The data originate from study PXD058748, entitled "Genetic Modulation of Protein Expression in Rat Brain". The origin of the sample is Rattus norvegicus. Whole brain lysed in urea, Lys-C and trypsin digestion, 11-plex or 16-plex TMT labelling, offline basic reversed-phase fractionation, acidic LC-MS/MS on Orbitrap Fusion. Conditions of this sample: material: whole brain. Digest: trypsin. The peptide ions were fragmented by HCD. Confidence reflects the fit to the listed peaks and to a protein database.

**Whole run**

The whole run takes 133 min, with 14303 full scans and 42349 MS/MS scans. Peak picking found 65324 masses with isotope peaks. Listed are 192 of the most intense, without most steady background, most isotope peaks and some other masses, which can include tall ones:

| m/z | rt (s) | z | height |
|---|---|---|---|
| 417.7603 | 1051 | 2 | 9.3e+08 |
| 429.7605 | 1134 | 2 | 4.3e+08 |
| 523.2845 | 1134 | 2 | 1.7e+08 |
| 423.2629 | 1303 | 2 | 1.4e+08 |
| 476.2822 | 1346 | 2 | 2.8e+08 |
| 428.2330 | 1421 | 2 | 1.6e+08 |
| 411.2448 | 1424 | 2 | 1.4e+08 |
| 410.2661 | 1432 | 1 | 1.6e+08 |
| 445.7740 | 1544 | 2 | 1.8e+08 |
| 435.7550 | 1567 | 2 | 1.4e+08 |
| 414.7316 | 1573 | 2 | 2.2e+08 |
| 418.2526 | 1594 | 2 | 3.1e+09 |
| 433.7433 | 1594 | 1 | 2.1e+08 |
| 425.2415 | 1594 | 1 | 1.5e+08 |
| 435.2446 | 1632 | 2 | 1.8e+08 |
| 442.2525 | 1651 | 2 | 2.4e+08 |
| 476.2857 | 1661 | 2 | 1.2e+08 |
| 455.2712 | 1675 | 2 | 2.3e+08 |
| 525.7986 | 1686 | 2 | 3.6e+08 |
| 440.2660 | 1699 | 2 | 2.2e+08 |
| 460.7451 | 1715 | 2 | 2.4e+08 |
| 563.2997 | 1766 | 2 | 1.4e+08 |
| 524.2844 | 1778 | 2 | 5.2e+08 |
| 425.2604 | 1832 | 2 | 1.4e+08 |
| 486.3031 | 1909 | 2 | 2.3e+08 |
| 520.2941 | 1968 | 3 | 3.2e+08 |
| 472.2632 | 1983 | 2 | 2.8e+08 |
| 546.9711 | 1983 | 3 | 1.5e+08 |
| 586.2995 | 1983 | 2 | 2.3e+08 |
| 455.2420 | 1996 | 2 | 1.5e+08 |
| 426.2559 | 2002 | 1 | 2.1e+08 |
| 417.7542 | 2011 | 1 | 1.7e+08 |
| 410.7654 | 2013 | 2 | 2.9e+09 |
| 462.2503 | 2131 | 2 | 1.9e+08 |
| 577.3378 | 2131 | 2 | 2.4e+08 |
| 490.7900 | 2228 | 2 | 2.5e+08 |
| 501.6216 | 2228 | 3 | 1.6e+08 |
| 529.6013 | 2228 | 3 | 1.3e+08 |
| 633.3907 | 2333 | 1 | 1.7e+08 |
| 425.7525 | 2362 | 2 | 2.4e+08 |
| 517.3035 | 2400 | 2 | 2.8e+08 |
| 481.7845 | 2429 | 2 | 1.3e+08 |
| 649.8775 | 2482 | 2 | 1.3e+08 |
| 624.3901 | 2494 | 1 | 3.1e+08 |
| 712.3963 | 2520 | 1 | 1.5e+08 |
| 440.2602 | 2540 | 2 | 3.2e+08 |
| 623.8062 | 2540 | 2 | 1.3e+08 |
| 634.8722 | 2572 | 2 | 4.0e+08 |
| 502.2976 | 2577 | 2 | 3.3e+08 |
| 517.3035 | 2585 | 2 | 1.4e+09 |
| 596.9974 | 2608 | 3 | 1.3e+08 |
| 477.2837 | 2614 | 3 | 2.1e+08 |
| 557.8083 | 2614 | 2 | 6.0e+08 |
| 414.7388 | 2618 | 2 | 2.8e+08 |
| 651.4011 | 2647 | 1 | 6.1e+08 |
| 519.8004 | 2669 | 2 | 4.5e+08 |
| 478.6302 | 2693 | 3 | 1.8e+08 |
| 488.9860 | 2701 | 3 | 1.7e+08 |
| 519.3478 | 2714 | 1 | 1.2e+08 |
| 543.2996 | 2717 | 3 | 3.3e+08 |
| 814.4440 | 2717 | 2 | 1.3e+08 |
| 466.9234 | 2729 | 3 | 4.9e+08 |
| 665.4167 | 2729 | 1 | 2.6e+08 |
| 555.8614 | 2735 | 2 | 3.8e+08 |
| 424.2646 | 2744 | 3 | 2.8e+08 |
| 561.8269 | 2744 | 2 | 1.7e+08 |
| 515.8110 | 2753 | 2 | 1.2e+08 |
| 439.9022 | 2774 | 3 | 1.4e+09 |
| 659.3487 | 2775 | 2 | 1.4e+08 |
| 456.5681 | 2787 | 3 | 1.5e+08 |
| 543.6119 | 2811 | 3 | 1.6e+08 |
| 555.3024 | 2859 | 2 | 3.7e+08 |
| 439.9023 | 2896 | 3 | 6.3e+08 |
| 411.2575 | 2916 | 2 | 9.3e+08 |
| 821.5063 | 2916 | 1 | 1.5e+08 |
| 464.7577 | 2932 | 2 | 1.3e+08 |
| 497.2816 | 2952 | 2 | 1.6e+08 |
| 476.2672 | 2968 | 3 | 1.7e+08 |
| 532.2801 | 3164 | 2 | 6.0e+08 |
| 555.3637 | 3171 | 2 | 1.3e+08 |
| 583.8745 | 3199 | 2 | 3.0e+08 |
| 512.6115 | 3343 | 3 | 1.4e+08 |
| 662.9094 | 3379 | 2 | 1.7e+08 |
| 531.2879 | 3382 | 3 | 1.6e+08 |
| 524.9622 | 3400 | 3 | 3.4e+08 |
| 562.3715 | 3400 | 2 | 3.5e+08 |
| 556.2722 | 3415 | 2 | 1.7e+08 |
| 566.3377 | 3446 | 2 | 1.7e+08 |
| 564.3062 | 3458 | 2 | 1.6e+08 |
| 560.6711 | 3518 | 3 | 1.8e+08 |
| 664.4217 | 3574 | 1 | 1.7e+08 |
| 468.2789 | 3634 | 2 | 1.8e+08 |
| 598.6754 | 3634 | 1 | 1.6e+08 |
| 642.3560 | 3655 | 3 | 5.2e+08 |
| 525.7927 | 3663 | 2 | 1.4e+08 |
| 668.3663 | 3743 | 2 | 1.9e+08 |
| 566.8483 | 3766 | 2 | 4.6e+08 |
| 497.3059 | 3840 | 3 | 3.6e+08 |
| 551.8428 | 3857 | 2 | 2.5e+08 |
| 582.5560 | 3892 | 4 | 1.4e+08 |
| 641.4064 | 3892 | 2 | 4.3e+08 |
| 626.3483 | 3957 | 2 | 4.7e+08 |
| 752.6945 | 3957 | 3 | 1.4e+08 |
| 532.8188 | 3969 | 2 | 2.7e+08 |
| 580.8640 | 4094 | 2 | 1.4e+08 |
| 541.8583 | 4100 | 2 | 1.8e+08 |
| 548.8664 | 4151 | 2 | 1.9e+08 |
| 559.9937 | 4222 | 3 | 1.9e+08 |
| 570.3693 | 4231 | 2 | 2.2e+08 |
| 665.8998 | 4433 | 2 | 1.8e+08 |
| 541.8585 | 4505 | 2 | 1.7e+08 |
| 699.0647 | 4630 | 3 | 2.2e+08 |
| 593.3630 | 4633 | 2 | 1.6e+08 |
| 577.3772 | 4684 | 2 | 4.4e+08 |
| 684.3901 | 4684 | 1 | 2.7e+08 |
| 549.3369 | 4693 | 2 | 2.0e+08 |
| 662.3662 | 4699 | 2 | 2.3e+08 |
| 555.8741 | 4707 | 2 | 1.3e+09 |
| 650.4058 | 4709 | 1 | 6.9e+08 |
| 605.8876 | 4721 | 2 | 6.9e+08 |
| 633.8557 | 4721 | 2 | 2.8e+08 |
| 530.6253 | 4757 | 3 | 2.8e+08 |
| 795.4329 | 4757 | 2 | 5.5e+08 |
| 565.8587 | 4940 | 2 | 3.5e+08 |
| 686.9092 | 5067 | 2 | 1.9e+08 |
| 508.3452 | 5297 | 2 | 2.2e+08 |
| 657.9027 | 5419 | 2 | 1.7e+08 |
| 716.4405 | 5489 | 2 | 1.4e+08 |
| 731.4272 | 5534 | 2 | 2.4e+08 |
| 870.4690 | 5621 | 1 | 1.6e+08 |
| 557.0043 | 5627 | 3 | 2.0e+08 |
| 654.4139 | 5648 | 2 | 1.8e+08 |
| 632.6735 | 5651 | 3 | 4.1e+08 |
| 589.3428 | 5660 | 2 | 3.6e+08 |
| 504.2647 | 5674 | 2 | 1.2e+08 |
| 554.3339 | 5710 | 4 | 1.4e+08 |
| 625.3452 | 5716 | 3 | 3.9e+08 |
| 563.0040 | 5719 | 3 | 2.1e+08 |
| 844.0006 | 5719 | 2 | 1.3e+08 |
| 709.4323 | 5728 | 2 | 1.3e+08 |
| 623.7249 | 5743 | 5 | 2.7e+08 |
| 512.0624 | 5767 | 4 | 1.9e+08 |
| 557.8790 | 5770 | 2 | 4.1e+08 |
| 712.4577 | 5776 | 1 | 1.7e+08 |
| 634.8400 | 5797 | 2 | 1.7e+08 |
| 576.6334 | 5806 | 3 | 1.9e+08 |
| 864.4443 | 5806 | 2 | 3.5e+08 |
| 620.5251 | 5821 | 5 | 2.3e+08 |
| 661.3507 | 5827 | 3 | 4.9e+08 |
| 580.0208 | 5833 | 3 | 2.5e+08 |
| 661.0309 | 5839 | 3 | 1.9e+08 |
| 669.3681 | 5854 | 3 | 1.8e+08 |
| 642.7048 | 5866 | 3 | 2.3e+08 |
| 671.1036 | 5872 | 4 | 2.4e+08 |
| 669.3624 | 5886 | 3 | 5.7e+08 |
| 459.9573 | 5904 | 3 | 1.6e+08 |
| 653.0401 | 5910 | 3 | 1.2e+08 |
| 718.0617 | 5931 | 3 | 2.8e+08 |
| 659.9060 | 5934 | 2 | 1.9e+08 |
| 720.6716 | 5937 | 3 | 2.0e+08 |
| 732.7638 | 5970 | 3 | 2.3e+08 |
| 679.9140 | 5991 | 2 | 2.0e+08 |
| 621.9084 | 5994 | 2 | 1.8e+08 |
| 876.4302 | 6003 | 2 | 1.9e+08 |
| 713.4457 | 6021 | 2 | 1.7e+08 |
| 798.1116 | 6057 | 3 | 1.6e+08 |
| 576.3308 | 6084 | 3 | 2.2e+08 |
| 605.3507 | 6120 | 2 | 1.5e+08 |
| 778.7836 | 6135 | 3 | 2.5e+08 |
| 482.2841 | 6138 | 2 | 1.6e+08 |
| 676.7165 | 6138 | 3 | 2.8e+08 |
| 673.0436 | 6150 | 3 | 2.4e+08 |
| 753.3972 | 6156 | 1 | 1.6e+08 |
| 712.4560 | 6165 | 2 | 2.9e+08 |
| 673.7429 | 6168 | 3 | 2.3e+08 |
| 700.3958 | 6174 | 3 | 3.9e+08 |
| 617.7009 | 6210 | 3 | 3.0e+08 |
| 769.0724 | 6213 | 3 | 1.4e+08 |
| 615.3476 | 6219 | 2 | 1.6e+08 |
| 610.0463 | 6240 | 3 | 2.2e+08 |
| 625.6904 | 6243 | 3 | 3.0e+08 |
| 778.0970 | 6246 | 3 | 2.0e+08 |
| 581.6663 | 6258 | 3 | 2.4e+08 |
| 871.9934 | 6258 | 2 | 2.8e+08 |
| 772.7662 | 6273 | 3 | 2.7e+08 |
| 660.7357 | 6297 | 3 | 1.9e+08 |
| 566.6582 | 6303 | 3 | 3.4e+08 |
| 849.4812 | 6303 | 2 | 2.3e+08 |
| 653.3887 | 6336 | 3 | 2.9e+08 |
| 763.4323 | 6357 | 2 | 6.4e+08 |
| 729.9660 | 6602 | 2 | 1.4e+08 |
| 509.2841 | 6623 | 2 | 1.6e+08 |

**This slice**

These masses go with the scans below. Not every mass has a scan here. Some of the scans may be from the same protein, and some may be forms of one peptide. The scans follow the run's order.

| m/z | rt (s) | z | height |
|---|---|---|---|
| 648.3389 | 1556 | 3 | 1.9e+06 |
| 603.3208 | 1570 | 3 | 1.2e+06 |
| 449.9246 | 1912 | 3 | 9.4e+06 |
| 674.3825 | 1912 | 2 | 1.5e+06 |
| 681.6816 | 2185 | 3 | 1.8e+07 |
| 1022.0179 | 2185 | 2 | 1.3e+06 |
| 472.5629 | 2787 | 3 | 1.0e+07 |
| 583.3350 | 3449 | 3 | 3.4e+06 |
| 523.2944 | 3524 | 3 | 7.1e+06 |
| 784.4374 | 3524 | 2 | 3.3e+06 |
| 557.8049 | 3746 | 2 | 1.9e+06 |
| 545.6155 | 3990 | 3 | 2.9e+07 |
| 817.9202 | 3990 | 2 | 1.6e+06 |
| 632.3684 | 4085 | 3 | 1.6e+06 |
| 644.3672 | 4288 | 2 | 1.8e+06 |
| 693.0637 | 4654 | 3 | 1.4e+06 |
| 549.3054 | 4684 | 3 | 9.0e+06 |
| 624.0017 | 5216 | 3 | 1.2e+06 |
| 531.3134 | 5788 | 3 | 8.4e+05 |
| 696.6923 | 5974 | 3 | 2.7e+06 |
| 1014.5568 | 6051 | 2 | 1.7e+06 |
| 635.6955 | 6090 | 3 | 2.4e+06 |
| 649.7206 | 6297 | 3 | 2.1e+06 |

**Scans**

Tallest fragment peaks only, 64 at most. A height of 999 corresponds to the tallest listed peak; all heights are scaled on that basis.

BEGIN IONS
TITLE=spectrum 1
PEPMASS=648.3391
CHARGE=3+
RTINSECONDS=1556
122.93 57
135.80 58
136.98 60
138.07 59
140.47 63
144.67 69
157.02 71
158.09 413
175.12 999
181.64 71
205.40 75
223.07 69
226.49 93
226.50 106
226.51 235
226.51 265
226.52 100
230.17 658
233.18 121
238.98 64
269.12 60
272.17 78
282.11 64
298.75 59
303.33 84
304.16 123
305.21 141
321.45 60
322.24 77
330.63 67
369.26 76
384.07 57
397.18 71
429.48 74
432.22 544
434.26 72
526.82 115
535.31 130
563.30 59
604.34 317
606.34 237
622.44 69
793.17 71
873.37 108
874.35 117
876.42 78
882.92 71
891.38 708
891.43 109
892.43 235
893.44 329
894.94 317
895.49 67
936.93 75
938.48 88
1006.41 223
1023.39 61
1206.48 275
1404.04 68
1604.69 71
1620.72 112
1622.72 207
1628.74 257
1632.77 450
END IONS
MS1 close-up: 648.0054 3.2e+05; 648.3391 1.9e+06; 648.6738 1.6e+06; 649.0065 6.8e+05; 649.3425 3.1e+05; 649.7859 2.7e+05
Peptide: (tmtpro)-K(tmtpro)AEDQDSEQER 99%
Source protein: RNA polymerase II subunit A C-terminal domain phosphatase (Ctdp1, A0A0G2K0J7)
Ion assignments:
y1-NH3: 158.09
y1: 175.12
y2: 304.16
tag ion: 305.21
b1++: 369.26
y3: 432.22
b4++: 526.82
y7-H2O: 873.37
y7-NH3: 874.35
y7: 891.38
y8: 1006.41
y10: 1206.48

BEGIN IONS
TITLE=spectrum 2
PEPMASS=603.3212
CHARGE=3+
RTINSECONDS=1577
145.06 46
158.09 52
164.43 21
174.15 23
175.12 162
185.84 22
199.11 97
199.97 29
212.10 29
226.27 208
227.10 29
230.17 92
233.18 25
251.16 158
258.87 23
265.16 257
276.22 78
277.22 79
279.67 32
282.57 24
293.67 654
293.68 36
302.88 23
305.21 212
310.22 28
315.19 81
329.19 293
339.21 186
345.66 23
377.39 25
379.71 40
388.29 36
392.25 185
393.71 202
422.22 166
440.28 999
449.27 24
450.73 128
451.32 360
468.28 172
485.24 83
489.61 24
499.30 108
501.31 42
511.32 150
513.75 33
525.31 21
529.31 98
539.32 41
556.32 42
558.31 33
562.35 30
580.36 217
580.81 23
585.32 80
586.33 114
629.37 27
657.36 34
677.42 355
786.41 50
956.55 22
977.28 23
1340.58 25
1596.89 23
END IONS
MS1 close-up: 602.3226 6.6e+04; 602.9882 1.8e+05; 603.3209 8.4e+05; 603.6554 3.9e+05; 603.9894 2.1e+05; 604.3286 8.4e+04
Peptide: (tmtpro)-SHGAEGGSGSPEK(tmtpro) 99%
Source protein: Ubiquitin carboxyl-terminal hydrolase MINDY-1 (Mindy1, Q5BJQ2)
Ion assignments:
int(GS): 145.06
int(PE-CO): 199.11
int(PE): 227.10
b2++: 265.16
b3++: 293.67
tag ion: 305.21
b4++: 329.19
y3++: 339.21
b1: 392.25
b5++: 393.71
b6++: 422.22
b7++: 450.73
y1: 451.32
b8-H2O++: 485.24
a2: 501.31
b9-H2O++: 513.75
b2: 529.31
y2-H2O: 562.35
y2: 580.36
b3: 586.33
a4: 629.37
b4: 657.36
y3: 677.42
b5: 786.41

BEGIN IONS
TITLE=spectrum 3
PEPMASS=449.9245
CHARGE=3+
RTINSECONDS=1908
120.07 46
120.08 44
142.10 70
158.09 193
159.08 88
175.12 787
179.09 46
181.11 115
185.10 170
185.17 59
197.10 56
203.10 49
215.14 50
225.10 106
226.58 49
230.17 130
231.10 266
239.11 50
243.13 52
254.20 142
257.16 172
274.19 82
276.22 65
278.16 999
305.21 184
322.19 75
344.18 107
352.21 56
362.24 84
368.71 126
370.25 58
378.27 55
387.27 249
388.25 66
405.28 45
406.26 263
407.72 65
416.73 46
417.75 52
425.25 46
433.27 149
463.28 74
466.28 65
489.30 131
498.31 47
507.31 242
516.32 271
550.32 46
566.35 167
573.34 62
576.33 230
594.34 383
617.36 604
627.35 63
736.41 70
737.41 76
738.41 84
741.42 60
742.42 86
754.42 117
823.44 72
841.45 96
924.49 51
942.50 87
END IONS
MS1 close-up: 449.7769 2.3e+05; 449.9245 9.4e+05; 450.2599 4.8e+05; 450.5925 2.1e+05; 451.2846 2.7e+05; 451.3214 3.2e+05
Peptide: (tmtpro)-TTSHTELVR 99%
Source protein: Seizure 6-like protein (Sez6l, D4AD89)
Ion assignments:
y1-NH3: 158.09
y1: 175.12
int(SH-CO): 197.10
int(TE-CO): 203.10
int(EL-CO): 215.14
int(SH): 225.10
int(TE): 231.10
int(HT): 239.11
int(EL): 243.13
y2-NH3: 257.16
y2: 274.19
tag ion: 305.21
int(TEL): 344.18
y6-H2O++: 368.71
y3-NH3: 370.25
a1: 378.27
y3: 387.27
b1: 406.26
b5-H2O++: 407.72
b5++: 416.73
b2-H2O: 489.30
y4-H2O: 498.31
b2: 507.31
y4: 516.32
a3: 566.35
b3-H2O: 576.33
b3: 594.34
y5: 617.36
y6-H2O: 736.41
y6: 754.42
y7-H2O: 823.44
y7: 841.45
y8-H2O: 924.49
y8: 942.50

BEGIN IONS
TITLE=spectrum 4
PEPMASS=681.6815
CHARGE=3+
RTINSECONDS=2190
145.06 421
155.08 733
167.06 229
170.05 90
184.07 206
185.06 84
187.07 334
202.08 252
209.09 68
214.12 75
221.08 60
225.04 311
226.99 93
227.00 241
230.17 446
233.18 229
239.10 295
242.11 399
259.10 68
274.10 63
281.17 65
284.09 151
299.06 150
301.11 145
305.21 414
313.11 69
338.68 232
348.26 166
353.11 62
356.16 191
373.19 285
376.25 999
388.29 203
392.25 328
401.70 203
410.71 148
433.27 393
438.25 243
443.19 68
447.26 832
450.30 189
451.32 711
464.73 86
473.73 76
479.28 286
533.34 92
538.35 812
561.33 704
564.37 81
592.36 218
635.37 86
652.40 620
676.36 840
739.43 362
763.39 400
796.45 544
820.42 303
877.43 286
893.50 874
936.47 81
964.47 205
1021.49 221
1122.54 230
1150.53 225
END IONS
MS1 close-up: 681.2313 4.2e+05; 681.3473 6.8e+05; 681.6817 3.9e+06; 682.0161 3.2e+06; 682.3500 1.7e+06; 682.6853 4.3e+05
Peptide: (tmtpro)-AGQDSGGSGEPGSNSK(tmtpro) 99%
Source protein: Sphingomyelin phosphodiesterase 3 (Smpd3, O35049)
Ion assignments:
int(SG): 145.06
int(PG): 155.08
int(SN-H2O): 184.07
int(GE): 187.07
int(SN): 202.08
int(PGS): 242.11
int(GSN): 259.10
int(SGE): 274.10
int(GQD): 301.11
tag ion: 305.21
a1: 348.26
int(PGSN): 356.16
b1: 376.25
b2: 433.27
y6-H2O++: 438.25
int(PGSNS): 443.19
y6++: 447.26
y1: 451.32
a3: 533.34
y2: 538.35
b3: 561.33
y3-NH3: 635.37
y3: 652.40
b4: 676.36
y4: 739.43
b5: 763.39
y5: 796.45
b6: 820.42
b7: 877.43
y6: 893.50
a8: 936.47
b8: 964.47
b9: 1021.49
a10: 1122.54
b10: 1150.53

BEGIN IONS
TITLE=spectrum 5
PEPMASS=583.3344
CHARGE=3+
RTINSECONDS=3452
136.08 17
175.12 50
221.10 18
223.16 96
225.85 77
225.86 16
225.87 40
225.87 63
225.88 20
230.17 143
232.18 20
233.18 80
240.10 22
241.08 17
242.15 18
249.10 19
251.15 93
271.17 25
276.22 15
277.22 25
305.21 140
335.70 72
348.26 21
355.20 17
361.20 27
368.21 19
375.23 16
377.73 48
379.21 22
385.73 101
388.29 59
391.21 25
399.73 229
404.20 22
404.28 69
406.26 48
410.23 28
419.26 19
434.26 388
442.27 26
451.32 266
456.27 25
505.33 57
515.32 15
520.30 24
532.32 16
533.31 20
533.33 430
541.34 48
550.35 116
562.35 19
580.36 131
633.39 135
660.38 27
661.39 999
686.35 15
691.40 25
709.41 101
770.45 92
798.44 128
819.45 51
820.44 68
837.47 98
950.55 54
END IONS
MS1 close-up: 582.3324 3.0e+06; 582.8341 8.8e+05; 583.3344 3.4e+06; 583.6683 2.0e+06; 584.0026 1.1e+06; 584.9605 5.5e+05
Peptide: (tmtpro)-EVQHLQEEK(tmtpro) 99%
Source protein: Leucine rich repeat containing 45 (Lrrc45, A0A0G2K878)
Ion assignments:
int(HL-CO): 223.16
int(LQ): 242.15
int(HL): 251.15
tag ion: 305.21
y3++: 355.20
int(QHL): 379.21
b4-NH3++: 391.21
b4++: 399.73
a1: 406.26
y4-H2O++: 410.23
b1: 434.26
y1: 451.32
b5++: 456.27
a2: 505.33
b2-H2O: 515.32
b6++: 520.30
b2: 533.33
y2-H2O: 562.35
y2: 580.36
a3: 633.39
b3: 661.39
y3-H2O: 691.40
y3: 709.41
a4: 770.45
b4: 798.44
y4-H2O: 819.45
y4-NH3: 820.44
y4: 837.47
y5: 950.55

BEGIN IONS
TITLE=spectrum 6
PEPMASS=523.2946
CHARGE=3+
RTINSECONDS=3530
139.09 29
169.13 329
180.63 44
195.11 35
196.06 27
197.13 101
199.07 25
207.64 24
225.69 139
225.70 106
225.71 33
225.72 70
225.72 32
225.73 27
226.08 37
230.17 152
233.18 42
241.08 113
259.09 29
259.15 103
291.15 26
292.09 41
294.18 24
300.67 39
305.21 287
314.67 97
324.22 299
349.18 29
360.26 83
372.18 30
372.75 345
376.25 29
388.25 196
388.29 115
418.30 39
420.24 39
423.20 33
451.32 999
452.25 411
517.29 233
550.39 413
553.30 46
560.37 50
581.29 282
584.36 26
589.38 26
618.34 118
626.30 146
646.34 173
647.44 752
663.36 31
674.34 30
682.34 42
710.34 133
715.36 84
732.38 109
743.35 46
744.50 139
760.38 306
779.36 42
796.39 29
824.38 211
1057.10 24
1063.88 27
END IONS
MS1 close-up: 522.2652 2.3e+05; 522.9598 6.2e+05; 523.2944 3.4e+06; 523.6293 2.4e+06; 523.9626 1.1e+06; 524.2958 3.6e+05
Peptide: (tmtpro)-M(ox)EENPPVK(tmtpro) 99%
Source protein: Versican core protein (Vcan, D4A8Y6)
Ion assignments:
int(PV-CO): 169.13
int(PP): 195.11
int(PV): 197.13
int(EE-H2O): 241.08
int(EE): 259.09
int(PPV): 294.18
tag ion: 305.21
y3++: 324.22
y4++: 372.75
y1: 451.32
b1: 452.25
precursor-H2O+++: 517.29
y2: 550.39
a2: 553.30
b2: 581.29
b3-CH4SO: 646.34
y3: 647.44
a3: 682.34
b3: 710.34
y4: 744.50
b4-CH4SO: 760.38
a4: 796.39
b4: 824.38

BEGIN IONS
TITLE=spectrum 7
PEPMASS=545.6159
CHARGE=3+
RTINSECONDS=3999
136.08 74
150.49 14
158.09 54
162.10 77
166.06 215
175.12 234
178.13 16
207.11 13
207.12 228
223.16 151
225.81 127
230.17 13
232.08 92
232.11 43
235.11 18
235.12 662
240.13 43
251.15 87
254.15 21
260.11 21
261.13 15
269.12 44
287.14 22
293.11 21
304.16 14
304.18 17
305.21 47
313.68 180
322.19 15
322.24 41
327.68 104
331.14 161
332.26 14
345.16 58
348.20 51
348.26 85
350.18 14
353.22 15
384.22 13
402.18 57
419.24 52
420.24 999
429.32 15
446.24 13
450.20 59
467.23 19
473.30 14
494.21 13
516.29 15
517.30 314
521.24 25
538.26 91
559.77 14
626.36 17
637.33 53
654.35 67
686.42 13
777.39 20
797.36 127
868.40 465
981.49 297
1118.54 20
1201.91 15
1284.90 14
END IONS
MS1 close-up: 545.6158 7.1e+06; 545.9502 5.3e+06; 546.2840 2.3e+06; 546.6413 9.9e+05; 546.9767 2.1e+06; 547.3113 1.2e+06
Peptide: (tmtpro)-DPHLAC(cam)VAYER 99%
Source protein: Clathrin heavy chain 1 (Cltc, P11442)
Ion assignments:
Y immonium: 136.08
y1-NH3: 158.09
y1: 175.12
int(AY-CO): 207.11
int(PH-CO): 207.12
int(HL-CO): 223.16
int(AC(cam)): 232.08
int(C(cam)V-CO): 232.11
int(AY): 235.11
int(PH): 235.12
int(HL): 251.15
int(C(cam)V): 260.11
y2-NH3: 287.14
int(YE): 293.11
y2: 304.16
tag ion: 305.21
int(HLA): 322.19
b3++: 327.68
int(AC(cam)V): 331.14
int(LAC(cam)): 345.16
int(PHL): 348.20
b4++: 384.22
int(AC(cam)VA): 402.18
int(PHLA): 419.24
b1: 420.24
y3-NH3: 450.20
y3: 467.23
int(C(cam)VAY): 494.21
b2: 517.30
y4-NH3: 521.24
y4: 538.26
y9++: 559.77
a3: 626.36
y5: 637.33
b3: 654.35
y6: 797.36
y7: 868.40
y8: 981.49
y9: 1118.54

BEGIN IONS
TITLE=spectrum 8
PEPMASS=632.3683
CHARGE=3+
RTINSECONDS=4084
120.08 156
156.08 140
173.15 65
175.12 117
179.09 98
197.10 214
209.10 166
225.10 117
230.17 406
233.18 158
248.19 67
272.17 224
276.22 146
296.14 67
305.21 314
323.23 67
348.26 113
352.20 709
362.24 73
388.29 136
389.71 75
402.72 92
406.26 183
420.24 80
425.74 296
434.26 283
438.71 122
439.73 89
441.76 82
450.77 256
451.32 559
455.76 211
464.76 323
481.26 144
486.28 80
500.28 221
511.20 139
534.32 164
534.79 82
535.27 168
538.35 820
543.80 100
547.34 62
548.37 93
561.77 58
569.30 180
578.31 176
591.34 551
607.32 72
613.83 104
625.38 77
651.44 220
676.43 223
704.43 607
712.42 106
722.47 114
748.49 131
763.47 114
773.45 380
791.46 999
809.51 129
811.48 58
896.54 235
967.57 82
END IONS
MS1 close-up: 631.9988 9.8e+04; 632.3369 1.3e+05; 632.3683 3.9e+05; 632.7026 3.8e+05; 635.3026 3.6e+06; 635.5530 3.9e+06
Peptide: (tmtpro)-TQGLSHASSAISK(tmtpro) 99%
Source protein: Homer protein homolog 1 (Homer1, Q9Z214)
Ion assignments:
int(SH-CO): 197.10
int(HA): 209.10
int(SH): 225.10
int(SHA): 296.14
tag ion: 305.21
b1: 406.26
y1: 451.32
b6-H2O++: 455.76
b6++: 464.76
b7++: 500.28
b2: 534.32
b8-H2O++: 534.79
y2: 538.35
b8++: 543.80
b9-H2O++: 578.31
b3: 591.34
b10-H2O++: 613.83
y3: 651.44
a4: 676.43
b4: 704.43
y4: 722.47
a5: 763.47
b5-H2O: 773.45
b5: 791.46
y5: 809.51
y6: 896.54
y7: 967.57

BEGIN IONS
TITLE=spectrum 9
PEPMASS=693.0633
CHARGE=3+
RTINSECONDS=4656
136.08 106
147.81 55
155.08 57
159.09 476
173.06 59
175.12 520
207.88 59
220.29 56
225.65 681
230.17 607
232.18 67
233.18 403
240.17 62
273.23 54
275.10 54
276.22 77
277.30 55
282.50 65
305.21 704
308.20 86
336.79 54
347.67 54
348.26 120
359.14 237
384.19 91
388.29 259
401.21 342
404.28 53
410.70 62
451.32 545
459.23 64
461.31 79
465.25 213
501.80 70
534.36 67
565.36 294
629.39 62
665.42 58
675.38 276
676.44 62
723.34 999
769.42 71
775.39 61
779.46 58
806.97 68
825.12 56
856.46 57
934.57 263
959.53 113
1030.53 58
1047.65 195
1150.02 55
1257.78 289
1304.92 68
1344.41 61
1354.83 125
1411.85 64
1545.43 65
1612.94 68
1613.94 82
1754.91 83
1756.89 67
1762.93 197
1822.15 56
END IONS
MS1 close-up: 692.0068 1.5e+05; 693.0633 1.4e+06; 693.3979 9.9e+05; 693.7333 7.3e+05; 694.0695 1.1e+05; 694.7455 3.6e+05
Peptide: (tmtpro)-C(cam)GSGGPPIITK(tmtpro)PER 99%
Source protein: Metabotropic glutamate receptor 4 (Grm4, P31423)
Ion assignments:
y1: 175.12
tag ion: 305.21
int(PPI): 308.20
y3-NH3: 384.19
y3: 401.21
b1: 465.25
y8++: 629.39
b5: 723.34
y13++: 806.97
y5: 934.57
b8: 1030.53
y6: 1047.65
y8: 1257.78
y9: 1354.83
y10: 1411.85
y13: 1612.94
y13 isotope: 1613.94

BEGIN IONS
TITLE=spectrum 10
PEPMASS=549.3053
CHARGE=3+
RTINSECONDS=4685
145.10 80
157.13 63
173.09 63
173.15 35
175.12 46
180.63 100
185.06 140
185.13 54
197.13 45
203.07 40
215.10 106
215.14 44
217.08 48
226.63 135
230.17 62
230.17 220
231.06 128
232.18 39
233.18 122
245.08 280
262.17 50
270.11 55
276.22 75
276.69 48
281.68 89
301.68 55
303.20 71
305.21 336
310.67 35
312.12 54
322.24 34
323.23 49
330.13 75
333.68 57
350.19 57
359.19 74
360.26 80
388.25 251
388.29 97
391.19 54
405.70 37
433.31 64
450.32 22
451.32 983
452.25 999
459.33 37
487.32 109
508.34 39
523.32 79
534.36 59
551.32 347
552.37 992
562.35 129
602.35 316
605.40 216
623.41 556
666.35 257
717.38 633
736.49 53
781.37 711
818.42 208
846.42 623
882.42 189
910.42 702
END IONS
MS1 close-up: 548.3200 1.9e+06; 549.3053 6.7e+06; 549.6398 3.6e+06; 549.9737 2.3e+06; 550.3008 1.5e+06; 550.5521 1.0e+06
Peptide: (tmtpro)-M(ox)VDDELATK(tmtpro) 99%
Source protein: Ac1164 (Pdhx, Q7TQ85)
Ion assignments:
int(AT-CO): 145.10
int(LA-CO): 157.13
int(AT): 173.09
int(LA): 185.13
int(DD-CO): 203.07
int(VD): 215.10
int(DE-CO): 217.08
int(DD): 231.06
int(DE): 245.08
y2++: 276.69
y3-H2O++: 303.20
tag ion: 305.21
int(VDD): 330.13
y1-H2O: 433.31
y1: 451.32
b1: 452.25
b2-CH4SO: 487.32
a2: 523.32
y2-H2O: 534.36
b2: 551.32
y2: 552.37
b3-CH4SO: 602.35
y3-H2O: 605.40
y3: 623.41
b3: 666.35
b4-CH4SO: 717.38
y4: 736.49
b4: 781.37
b5-CH4SO: 846.42
a5: 882.42
b5: 910.42

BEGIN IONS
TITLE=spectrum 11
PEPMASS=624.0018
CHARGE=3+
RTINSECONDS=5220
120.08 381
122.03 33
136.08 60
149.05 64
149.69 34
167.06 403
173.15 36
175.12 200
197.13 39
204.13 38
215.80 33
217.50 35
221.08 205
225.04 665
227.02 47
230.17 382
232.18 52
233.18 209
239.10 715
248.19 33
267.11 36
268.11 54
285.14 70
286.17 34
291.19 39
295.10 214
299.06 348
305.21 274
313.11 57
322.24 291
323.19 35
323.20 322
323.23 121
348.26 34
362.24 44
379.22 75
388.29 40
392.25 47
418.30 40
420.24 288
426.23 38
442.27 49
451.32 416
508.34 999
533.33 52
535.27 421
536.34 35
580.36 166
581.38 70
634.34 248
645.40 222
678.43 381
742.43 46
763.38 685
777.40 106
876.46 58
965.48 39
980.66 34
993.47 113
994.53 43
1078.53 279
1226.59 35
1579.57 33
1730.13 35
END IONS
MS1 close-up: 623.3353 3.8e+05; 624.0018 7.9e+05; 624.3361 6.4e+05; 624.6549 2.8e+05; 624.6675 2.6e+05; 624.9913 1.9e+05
Peptide: (tmtpro)-DDVELSDFHGK(tmtpro) 99%
Source protein: Pyruvate dehydrogenase phosphatase regulatory subunit, mitochondrial (Pdpr, A0A8I5ZQQ3)
Ion assignments:
F immonium: 120.08
int(FH): 285.14
tag ion: 305.21
y3++: 323.20
a1: 392.25
b1: 420.24
y1: 451.32
y2: 508.34
b2: 535.27
b3: 634.34
y3: 645.40
b4: 763.38
b5: 876.46
y6: 994.53
b7: 1078.53

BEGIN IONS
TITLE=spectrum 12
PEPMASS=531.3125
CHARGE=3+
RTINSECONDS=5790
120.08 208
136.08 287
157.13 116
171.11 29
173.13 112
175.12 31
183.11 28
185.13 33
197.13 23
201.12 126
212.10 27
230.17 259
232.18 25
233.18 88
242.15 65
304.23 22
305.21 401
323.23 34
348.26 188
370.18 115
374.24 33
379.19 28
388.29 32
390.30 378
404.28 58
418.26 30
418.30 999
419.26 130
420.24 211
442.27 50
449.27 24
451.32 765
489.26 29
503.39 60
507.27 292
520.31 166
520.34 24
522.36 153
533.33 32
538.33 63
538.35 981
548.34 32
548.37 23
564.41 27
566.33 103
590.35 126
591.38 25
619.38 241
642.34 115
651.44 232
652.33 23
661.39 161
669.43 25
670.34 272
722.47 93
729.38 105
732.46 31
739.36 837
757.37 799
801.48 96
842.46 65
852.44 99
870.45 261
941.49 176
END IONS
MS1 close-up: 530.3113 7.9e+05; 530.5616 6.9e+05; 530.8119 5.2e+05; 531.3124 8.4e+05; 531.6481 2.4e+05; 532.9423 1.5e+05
Peptide: (tmtpro)-DSYSLALSK(tmtpro) 99%
Source protein: Potassium channel subfamily T member 1 (Kcnt1, Q9Z258)
Ion assignments:
Y immonium: 136.08
int(LA-CO): 157.13
int(SL-CO): 173.13
int(SL-H2O): 183.11
int(LA): 185.13
int(SL): 201.12
tag ion: 305.21
b1: 420.24
y1: 451.32
b2-H2O: 489.26
b2: 507.27
y2-H2O: 520.34
y2: 538.35
a3: 642.34
y3: 651.44
b3-H2O: 652.33
b3: 670.34
y4: 722.47
a4: 729.38
b4-H2O: 739.36
b4: 757.37
a5: 842.46
b5-H2O: 852.44
b5: 870.45
b6: 941.49

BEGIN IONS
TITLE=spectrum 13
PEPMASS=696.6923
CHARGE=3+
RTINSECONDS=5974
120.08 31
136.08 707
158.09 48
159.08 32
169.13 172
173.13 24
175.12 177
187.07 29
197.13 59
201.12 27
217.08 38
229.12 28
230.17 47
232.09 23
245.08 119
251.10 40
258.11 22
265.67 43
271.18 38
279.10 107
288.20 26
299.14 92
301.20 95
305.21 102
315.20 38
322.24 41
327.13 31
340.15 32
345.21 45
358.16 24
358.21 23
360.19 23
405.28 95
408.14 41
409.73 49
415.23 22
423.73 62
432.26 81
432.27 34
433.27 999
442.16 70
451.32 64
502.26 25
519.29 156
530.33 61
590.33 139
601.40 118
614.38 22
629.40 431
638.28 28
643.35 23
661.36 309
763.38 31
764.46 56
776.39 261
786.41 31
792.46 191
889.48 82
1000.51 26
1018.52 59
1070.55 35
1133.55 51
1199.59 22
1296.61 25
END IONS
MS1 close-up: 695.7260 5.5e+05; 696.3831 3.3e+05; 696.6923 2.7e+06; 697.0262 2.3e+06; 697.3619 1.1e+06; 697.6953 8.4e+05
Peptide: (tmtpro)-QPVYYDELDAASGSLR 99%
Source protein: Pleckstrin homology domain containing A6 (Plekha6, A0A8I6AI30)
Ion assignments:
Y immonium: 136.08
y1-NH3: 158.09
int(AS): 159.08
int(PV-CO): 169.13
int(SL-CO): 173.13
y1: 175.12
int(DA): 187.07
int(PV): 197.13
int(SL): 201.12
int(DE-CO): 217.08
int(LD): 229.12
int(SGS): 232.09
int(DE): 245.08
int(YD-CO): 251.10
int(DAA): 258.11
y2-NH3: 271.18
int(YD): 279.10
y2: 288.20
int(YY-CO): 299.14
tag ion: 305.21
int(YY): 327.13
int(DEL-H2O): 340.15
int(DEL): 358.16
y3-NH3: 358.21
int(PVY): 360.19
a1: 405.28
int(YDE): 408.14
y4-NH3: 415.23
y4: 432.26
b1: 433.27
int(YYD): 442.16
y5-NH3: 502.26
y5: 519.29
b2: 530.33
y6: 590.33
a3: 601.40
b3: 629.40
int(PVYYD): 638.28
y7-H2O: 643.35
y7: 661.36
a4: 764.46
y8: 776.39
b4: 792.46
y9: 889.48
y10-H2O: 1000.51
y10: 1018.52
b6: 1070.55
y11: 1133.55
b7: 1199.59
y12: 1296.61

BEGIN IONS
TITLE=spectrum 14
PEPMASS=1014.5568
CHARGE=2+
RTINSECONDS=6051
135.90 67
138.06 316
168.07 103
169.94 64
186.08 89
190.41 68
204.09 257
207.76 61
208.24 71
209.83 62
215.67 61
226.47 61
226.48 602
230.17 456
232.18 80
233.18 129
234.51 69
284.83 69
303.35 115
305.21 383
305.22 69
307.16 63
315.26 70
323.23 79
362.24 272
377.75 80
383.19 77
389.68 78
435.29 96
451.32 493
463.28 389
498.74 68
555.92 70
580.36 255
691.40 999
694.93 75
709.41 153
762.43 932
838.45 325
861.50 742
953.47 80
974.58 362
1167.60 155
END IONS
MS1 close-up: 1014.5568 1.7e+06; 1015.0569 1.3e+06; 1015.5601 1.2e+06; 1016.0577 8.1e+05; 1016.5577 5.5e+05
Peptide: (tmtpro)-GTLDAVLTDEEEK(tmtpro) 99%
Source protein: eEF1A lysine and N-terminal methyltransferase (Mettl13, A0A8I5ZV13)
Ion assignments:
tag ion: 305.21
b1: 362.24
a2: 435.29
y1: 451.32
b2: 463.28
y2: 580.36
b4: 691.40
y3: 709.41
b5: 762.43
y4: 838.45
b6: 861.50
y5: 953.47
b7: 974.58
y7: 1167.60

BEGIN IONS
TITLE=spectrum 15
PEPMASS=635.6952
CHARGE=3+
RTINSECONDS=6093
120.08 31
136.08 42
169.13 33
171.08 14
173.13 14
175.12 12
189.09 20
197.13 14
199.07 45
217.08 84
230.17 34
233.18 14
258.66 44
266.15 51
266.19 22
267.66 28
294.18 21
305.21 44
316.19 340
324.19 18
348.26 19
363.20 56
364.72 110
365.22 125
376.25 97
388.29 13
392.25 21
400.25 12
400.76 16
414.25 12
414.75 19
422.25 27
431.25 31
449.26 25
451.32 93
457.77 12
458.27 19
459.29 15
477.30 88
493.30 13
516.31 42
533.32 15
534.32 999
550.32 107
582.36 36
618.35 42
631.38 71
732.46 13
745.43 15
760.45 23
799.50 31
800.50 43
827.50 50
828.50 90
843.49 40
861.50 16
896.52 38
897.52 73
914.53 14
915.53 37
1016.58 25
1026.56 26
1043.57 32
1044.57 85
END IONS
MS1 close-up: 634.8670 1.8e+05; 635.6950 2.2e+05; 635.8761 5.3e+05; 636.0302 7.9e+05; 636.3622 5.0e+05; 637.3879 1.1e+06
Peptide: (tmtpro)-STGPITVAEYMK(tmtpro) 90%
Source protein: Protein arginine methyltransferase NDUFAF7, mitochondrial (Ndufaf7, Q5XI79)
Ion assignments:
Y immonium: 136.08
tag ion: 305.21
b1: 392.25
y1: 451.32
b2: 493.30
b3: 550.32
y2: 582.36
a5: 732.46
y3: 745.43
b5: 760.45
b6-H2O: 843.49
b6: 861.50
y6-H2O: 1026.56
y6: 1044.57

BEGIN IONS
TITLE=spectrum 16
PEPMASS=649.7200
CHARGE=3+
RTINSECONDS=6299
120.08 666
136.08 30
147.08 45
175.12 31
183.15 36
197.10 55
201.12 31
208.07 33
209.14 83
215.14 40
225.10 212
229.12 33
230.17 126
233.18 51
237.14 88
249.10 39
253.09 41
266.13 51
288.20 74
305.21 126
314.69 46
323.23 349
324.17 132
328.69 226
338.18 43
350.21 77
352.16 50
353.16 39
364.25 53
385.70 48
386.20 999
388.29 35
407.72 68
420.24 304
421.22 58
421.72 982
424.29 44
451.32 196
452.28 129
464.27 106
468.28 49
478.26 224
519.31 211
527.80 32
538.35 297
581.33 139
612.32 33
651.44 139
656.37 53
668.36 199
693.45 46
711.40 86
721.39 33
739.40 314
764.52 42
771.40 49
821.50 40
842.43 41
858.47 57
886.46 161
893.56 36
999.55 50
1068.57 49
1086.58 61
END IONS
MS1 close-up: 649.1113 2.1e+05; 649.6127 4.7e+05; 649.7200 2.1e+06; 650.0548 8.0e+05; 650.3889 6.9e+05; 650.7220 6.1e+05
Peptide: (tmtpro)-DVHDALVEIISK(tmtpro) 99%
Source protein: Methionine synthase reductase (Mtrr, Q498R1)
Ion assignments:
int(IS): 201.12
int(VH-CO): 209.14
int(HD-CO): 225.10
int(VE): 229.12
int(VH): 237.14
int(HD): 253.09
tag ion: 305.21
b3++: 328.69
int(VHD): 352.16
b4++: 386.20
b1: 420.24
b5++: 421.72
y1: 451.32
b6++: 478.26
b2: 519.31
b7++: 527.80
y2: 538.35
y3: 651.44
b3: 656.37
y4: 764.52
b4: 771.40
b5: 842.43
y5: 893.56

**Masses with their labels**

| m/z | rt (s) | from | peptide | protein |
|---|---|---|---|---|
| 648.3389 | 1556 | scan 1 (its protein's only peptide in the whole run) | (tmtpro)-K(tmtpro)AEDQDSEQER | Ctdp1 (rests on one peptide) |
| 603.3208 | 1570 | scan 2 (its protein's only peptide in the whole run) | (tmtpro)-SHGAEGGSGSPEK(tmtpro) | Mindy1 (rests on one peptide) |
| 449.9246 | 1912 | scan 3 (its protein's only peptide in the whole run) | (tmtpro)-TTSHTELVR | Sez6l (rests on one peptide) |
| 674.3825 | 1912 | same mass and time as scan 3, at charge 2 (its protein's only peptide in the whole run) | (tmtpro)-TTSHTELVR | Sez6l (rests on one peptide) |
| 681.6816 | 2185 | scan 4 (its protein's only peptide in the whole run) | (tmtpro)-AGQDSGGSGEPGSNSK(tmtpro) | Smpd3 (rests on one peptide) |
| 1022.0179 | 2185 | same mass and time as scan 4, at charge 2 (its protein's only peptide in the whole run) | (tmtpro)-AGQDSGGSGEPGSNSK(tmtpro) | Smpd3 (rests on one peptide) |
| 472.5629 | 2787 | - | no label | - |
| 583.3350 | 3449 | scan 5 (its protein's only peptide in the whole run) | (tmtpro)-EVQHLQEEK(tmtpro) | Lrrc45 (rests on one peptide) |
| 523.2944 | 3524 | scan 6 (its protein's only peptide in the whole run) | (tmtpro)-M(ox)EENPPVK(tmtpro) | Vcan (rests on one peptide) |
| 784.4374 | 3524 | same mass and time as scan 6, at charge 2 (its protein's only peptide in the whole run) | (tmtpro)-M(ox)EENPPVK(tmtpro) | Vcan (rests on one peptide) |
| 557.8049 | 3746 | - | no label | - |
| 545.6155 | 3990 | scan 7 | (tmtpro)-DPHLAC(cam)VAYER | Cltc |
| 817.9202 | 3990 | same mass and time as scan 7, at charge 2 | (tmtpro)-DPHLAC(cam)VAYER | Cltc |
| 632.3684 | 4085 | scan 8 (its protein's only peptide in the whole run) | (tmtpro)-TQGLSHASSAISK(tmtpro) | Homer1 (rests on one peptide) |
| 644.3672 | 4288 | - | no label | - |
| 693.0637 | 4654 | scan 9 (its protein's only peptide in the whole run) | (tmtpro)-C(cam)GSGGPPIITK(tmtpro)PER | Grm4 (rests on one peptide) |
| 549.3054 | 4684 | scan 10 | (tmtpro)-M(ox)VDDELATK(tmtpro) | Pdhx |
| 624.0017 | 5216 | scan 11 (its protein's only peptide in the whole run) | (tmtpro)-DDVELSDFHGK(tmtpro) | Pdpr (rests on one peptide) |
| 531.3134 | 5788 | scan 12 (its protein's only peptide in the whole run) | (tmtpro)-DSYSLALSK(tmtpro) | Kcnt1 (rests on one peptide) |
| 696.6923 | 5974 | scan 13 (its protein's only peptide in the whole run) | (tmtpro)-QPVYYDELDAASGSLR | Plekha6 (rests on one peptide) |
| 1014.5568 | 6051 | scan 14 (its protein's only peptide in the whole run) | (tmtpro)-GTLDAVLTDEEEK(tmtpro) | Mettl13 (rests on one peptide) |
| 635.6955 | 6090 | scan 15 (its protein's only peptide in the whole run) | (tmtpro)-STGPITVAEYMK(tmtpro) | Ndufaf7 (rests on one peptide) |
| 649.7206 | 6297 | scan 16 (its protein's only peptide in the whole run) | (tmtpro)-DVHDALVEIISK(tmtpro) | Mtrr (rests on one peptide) |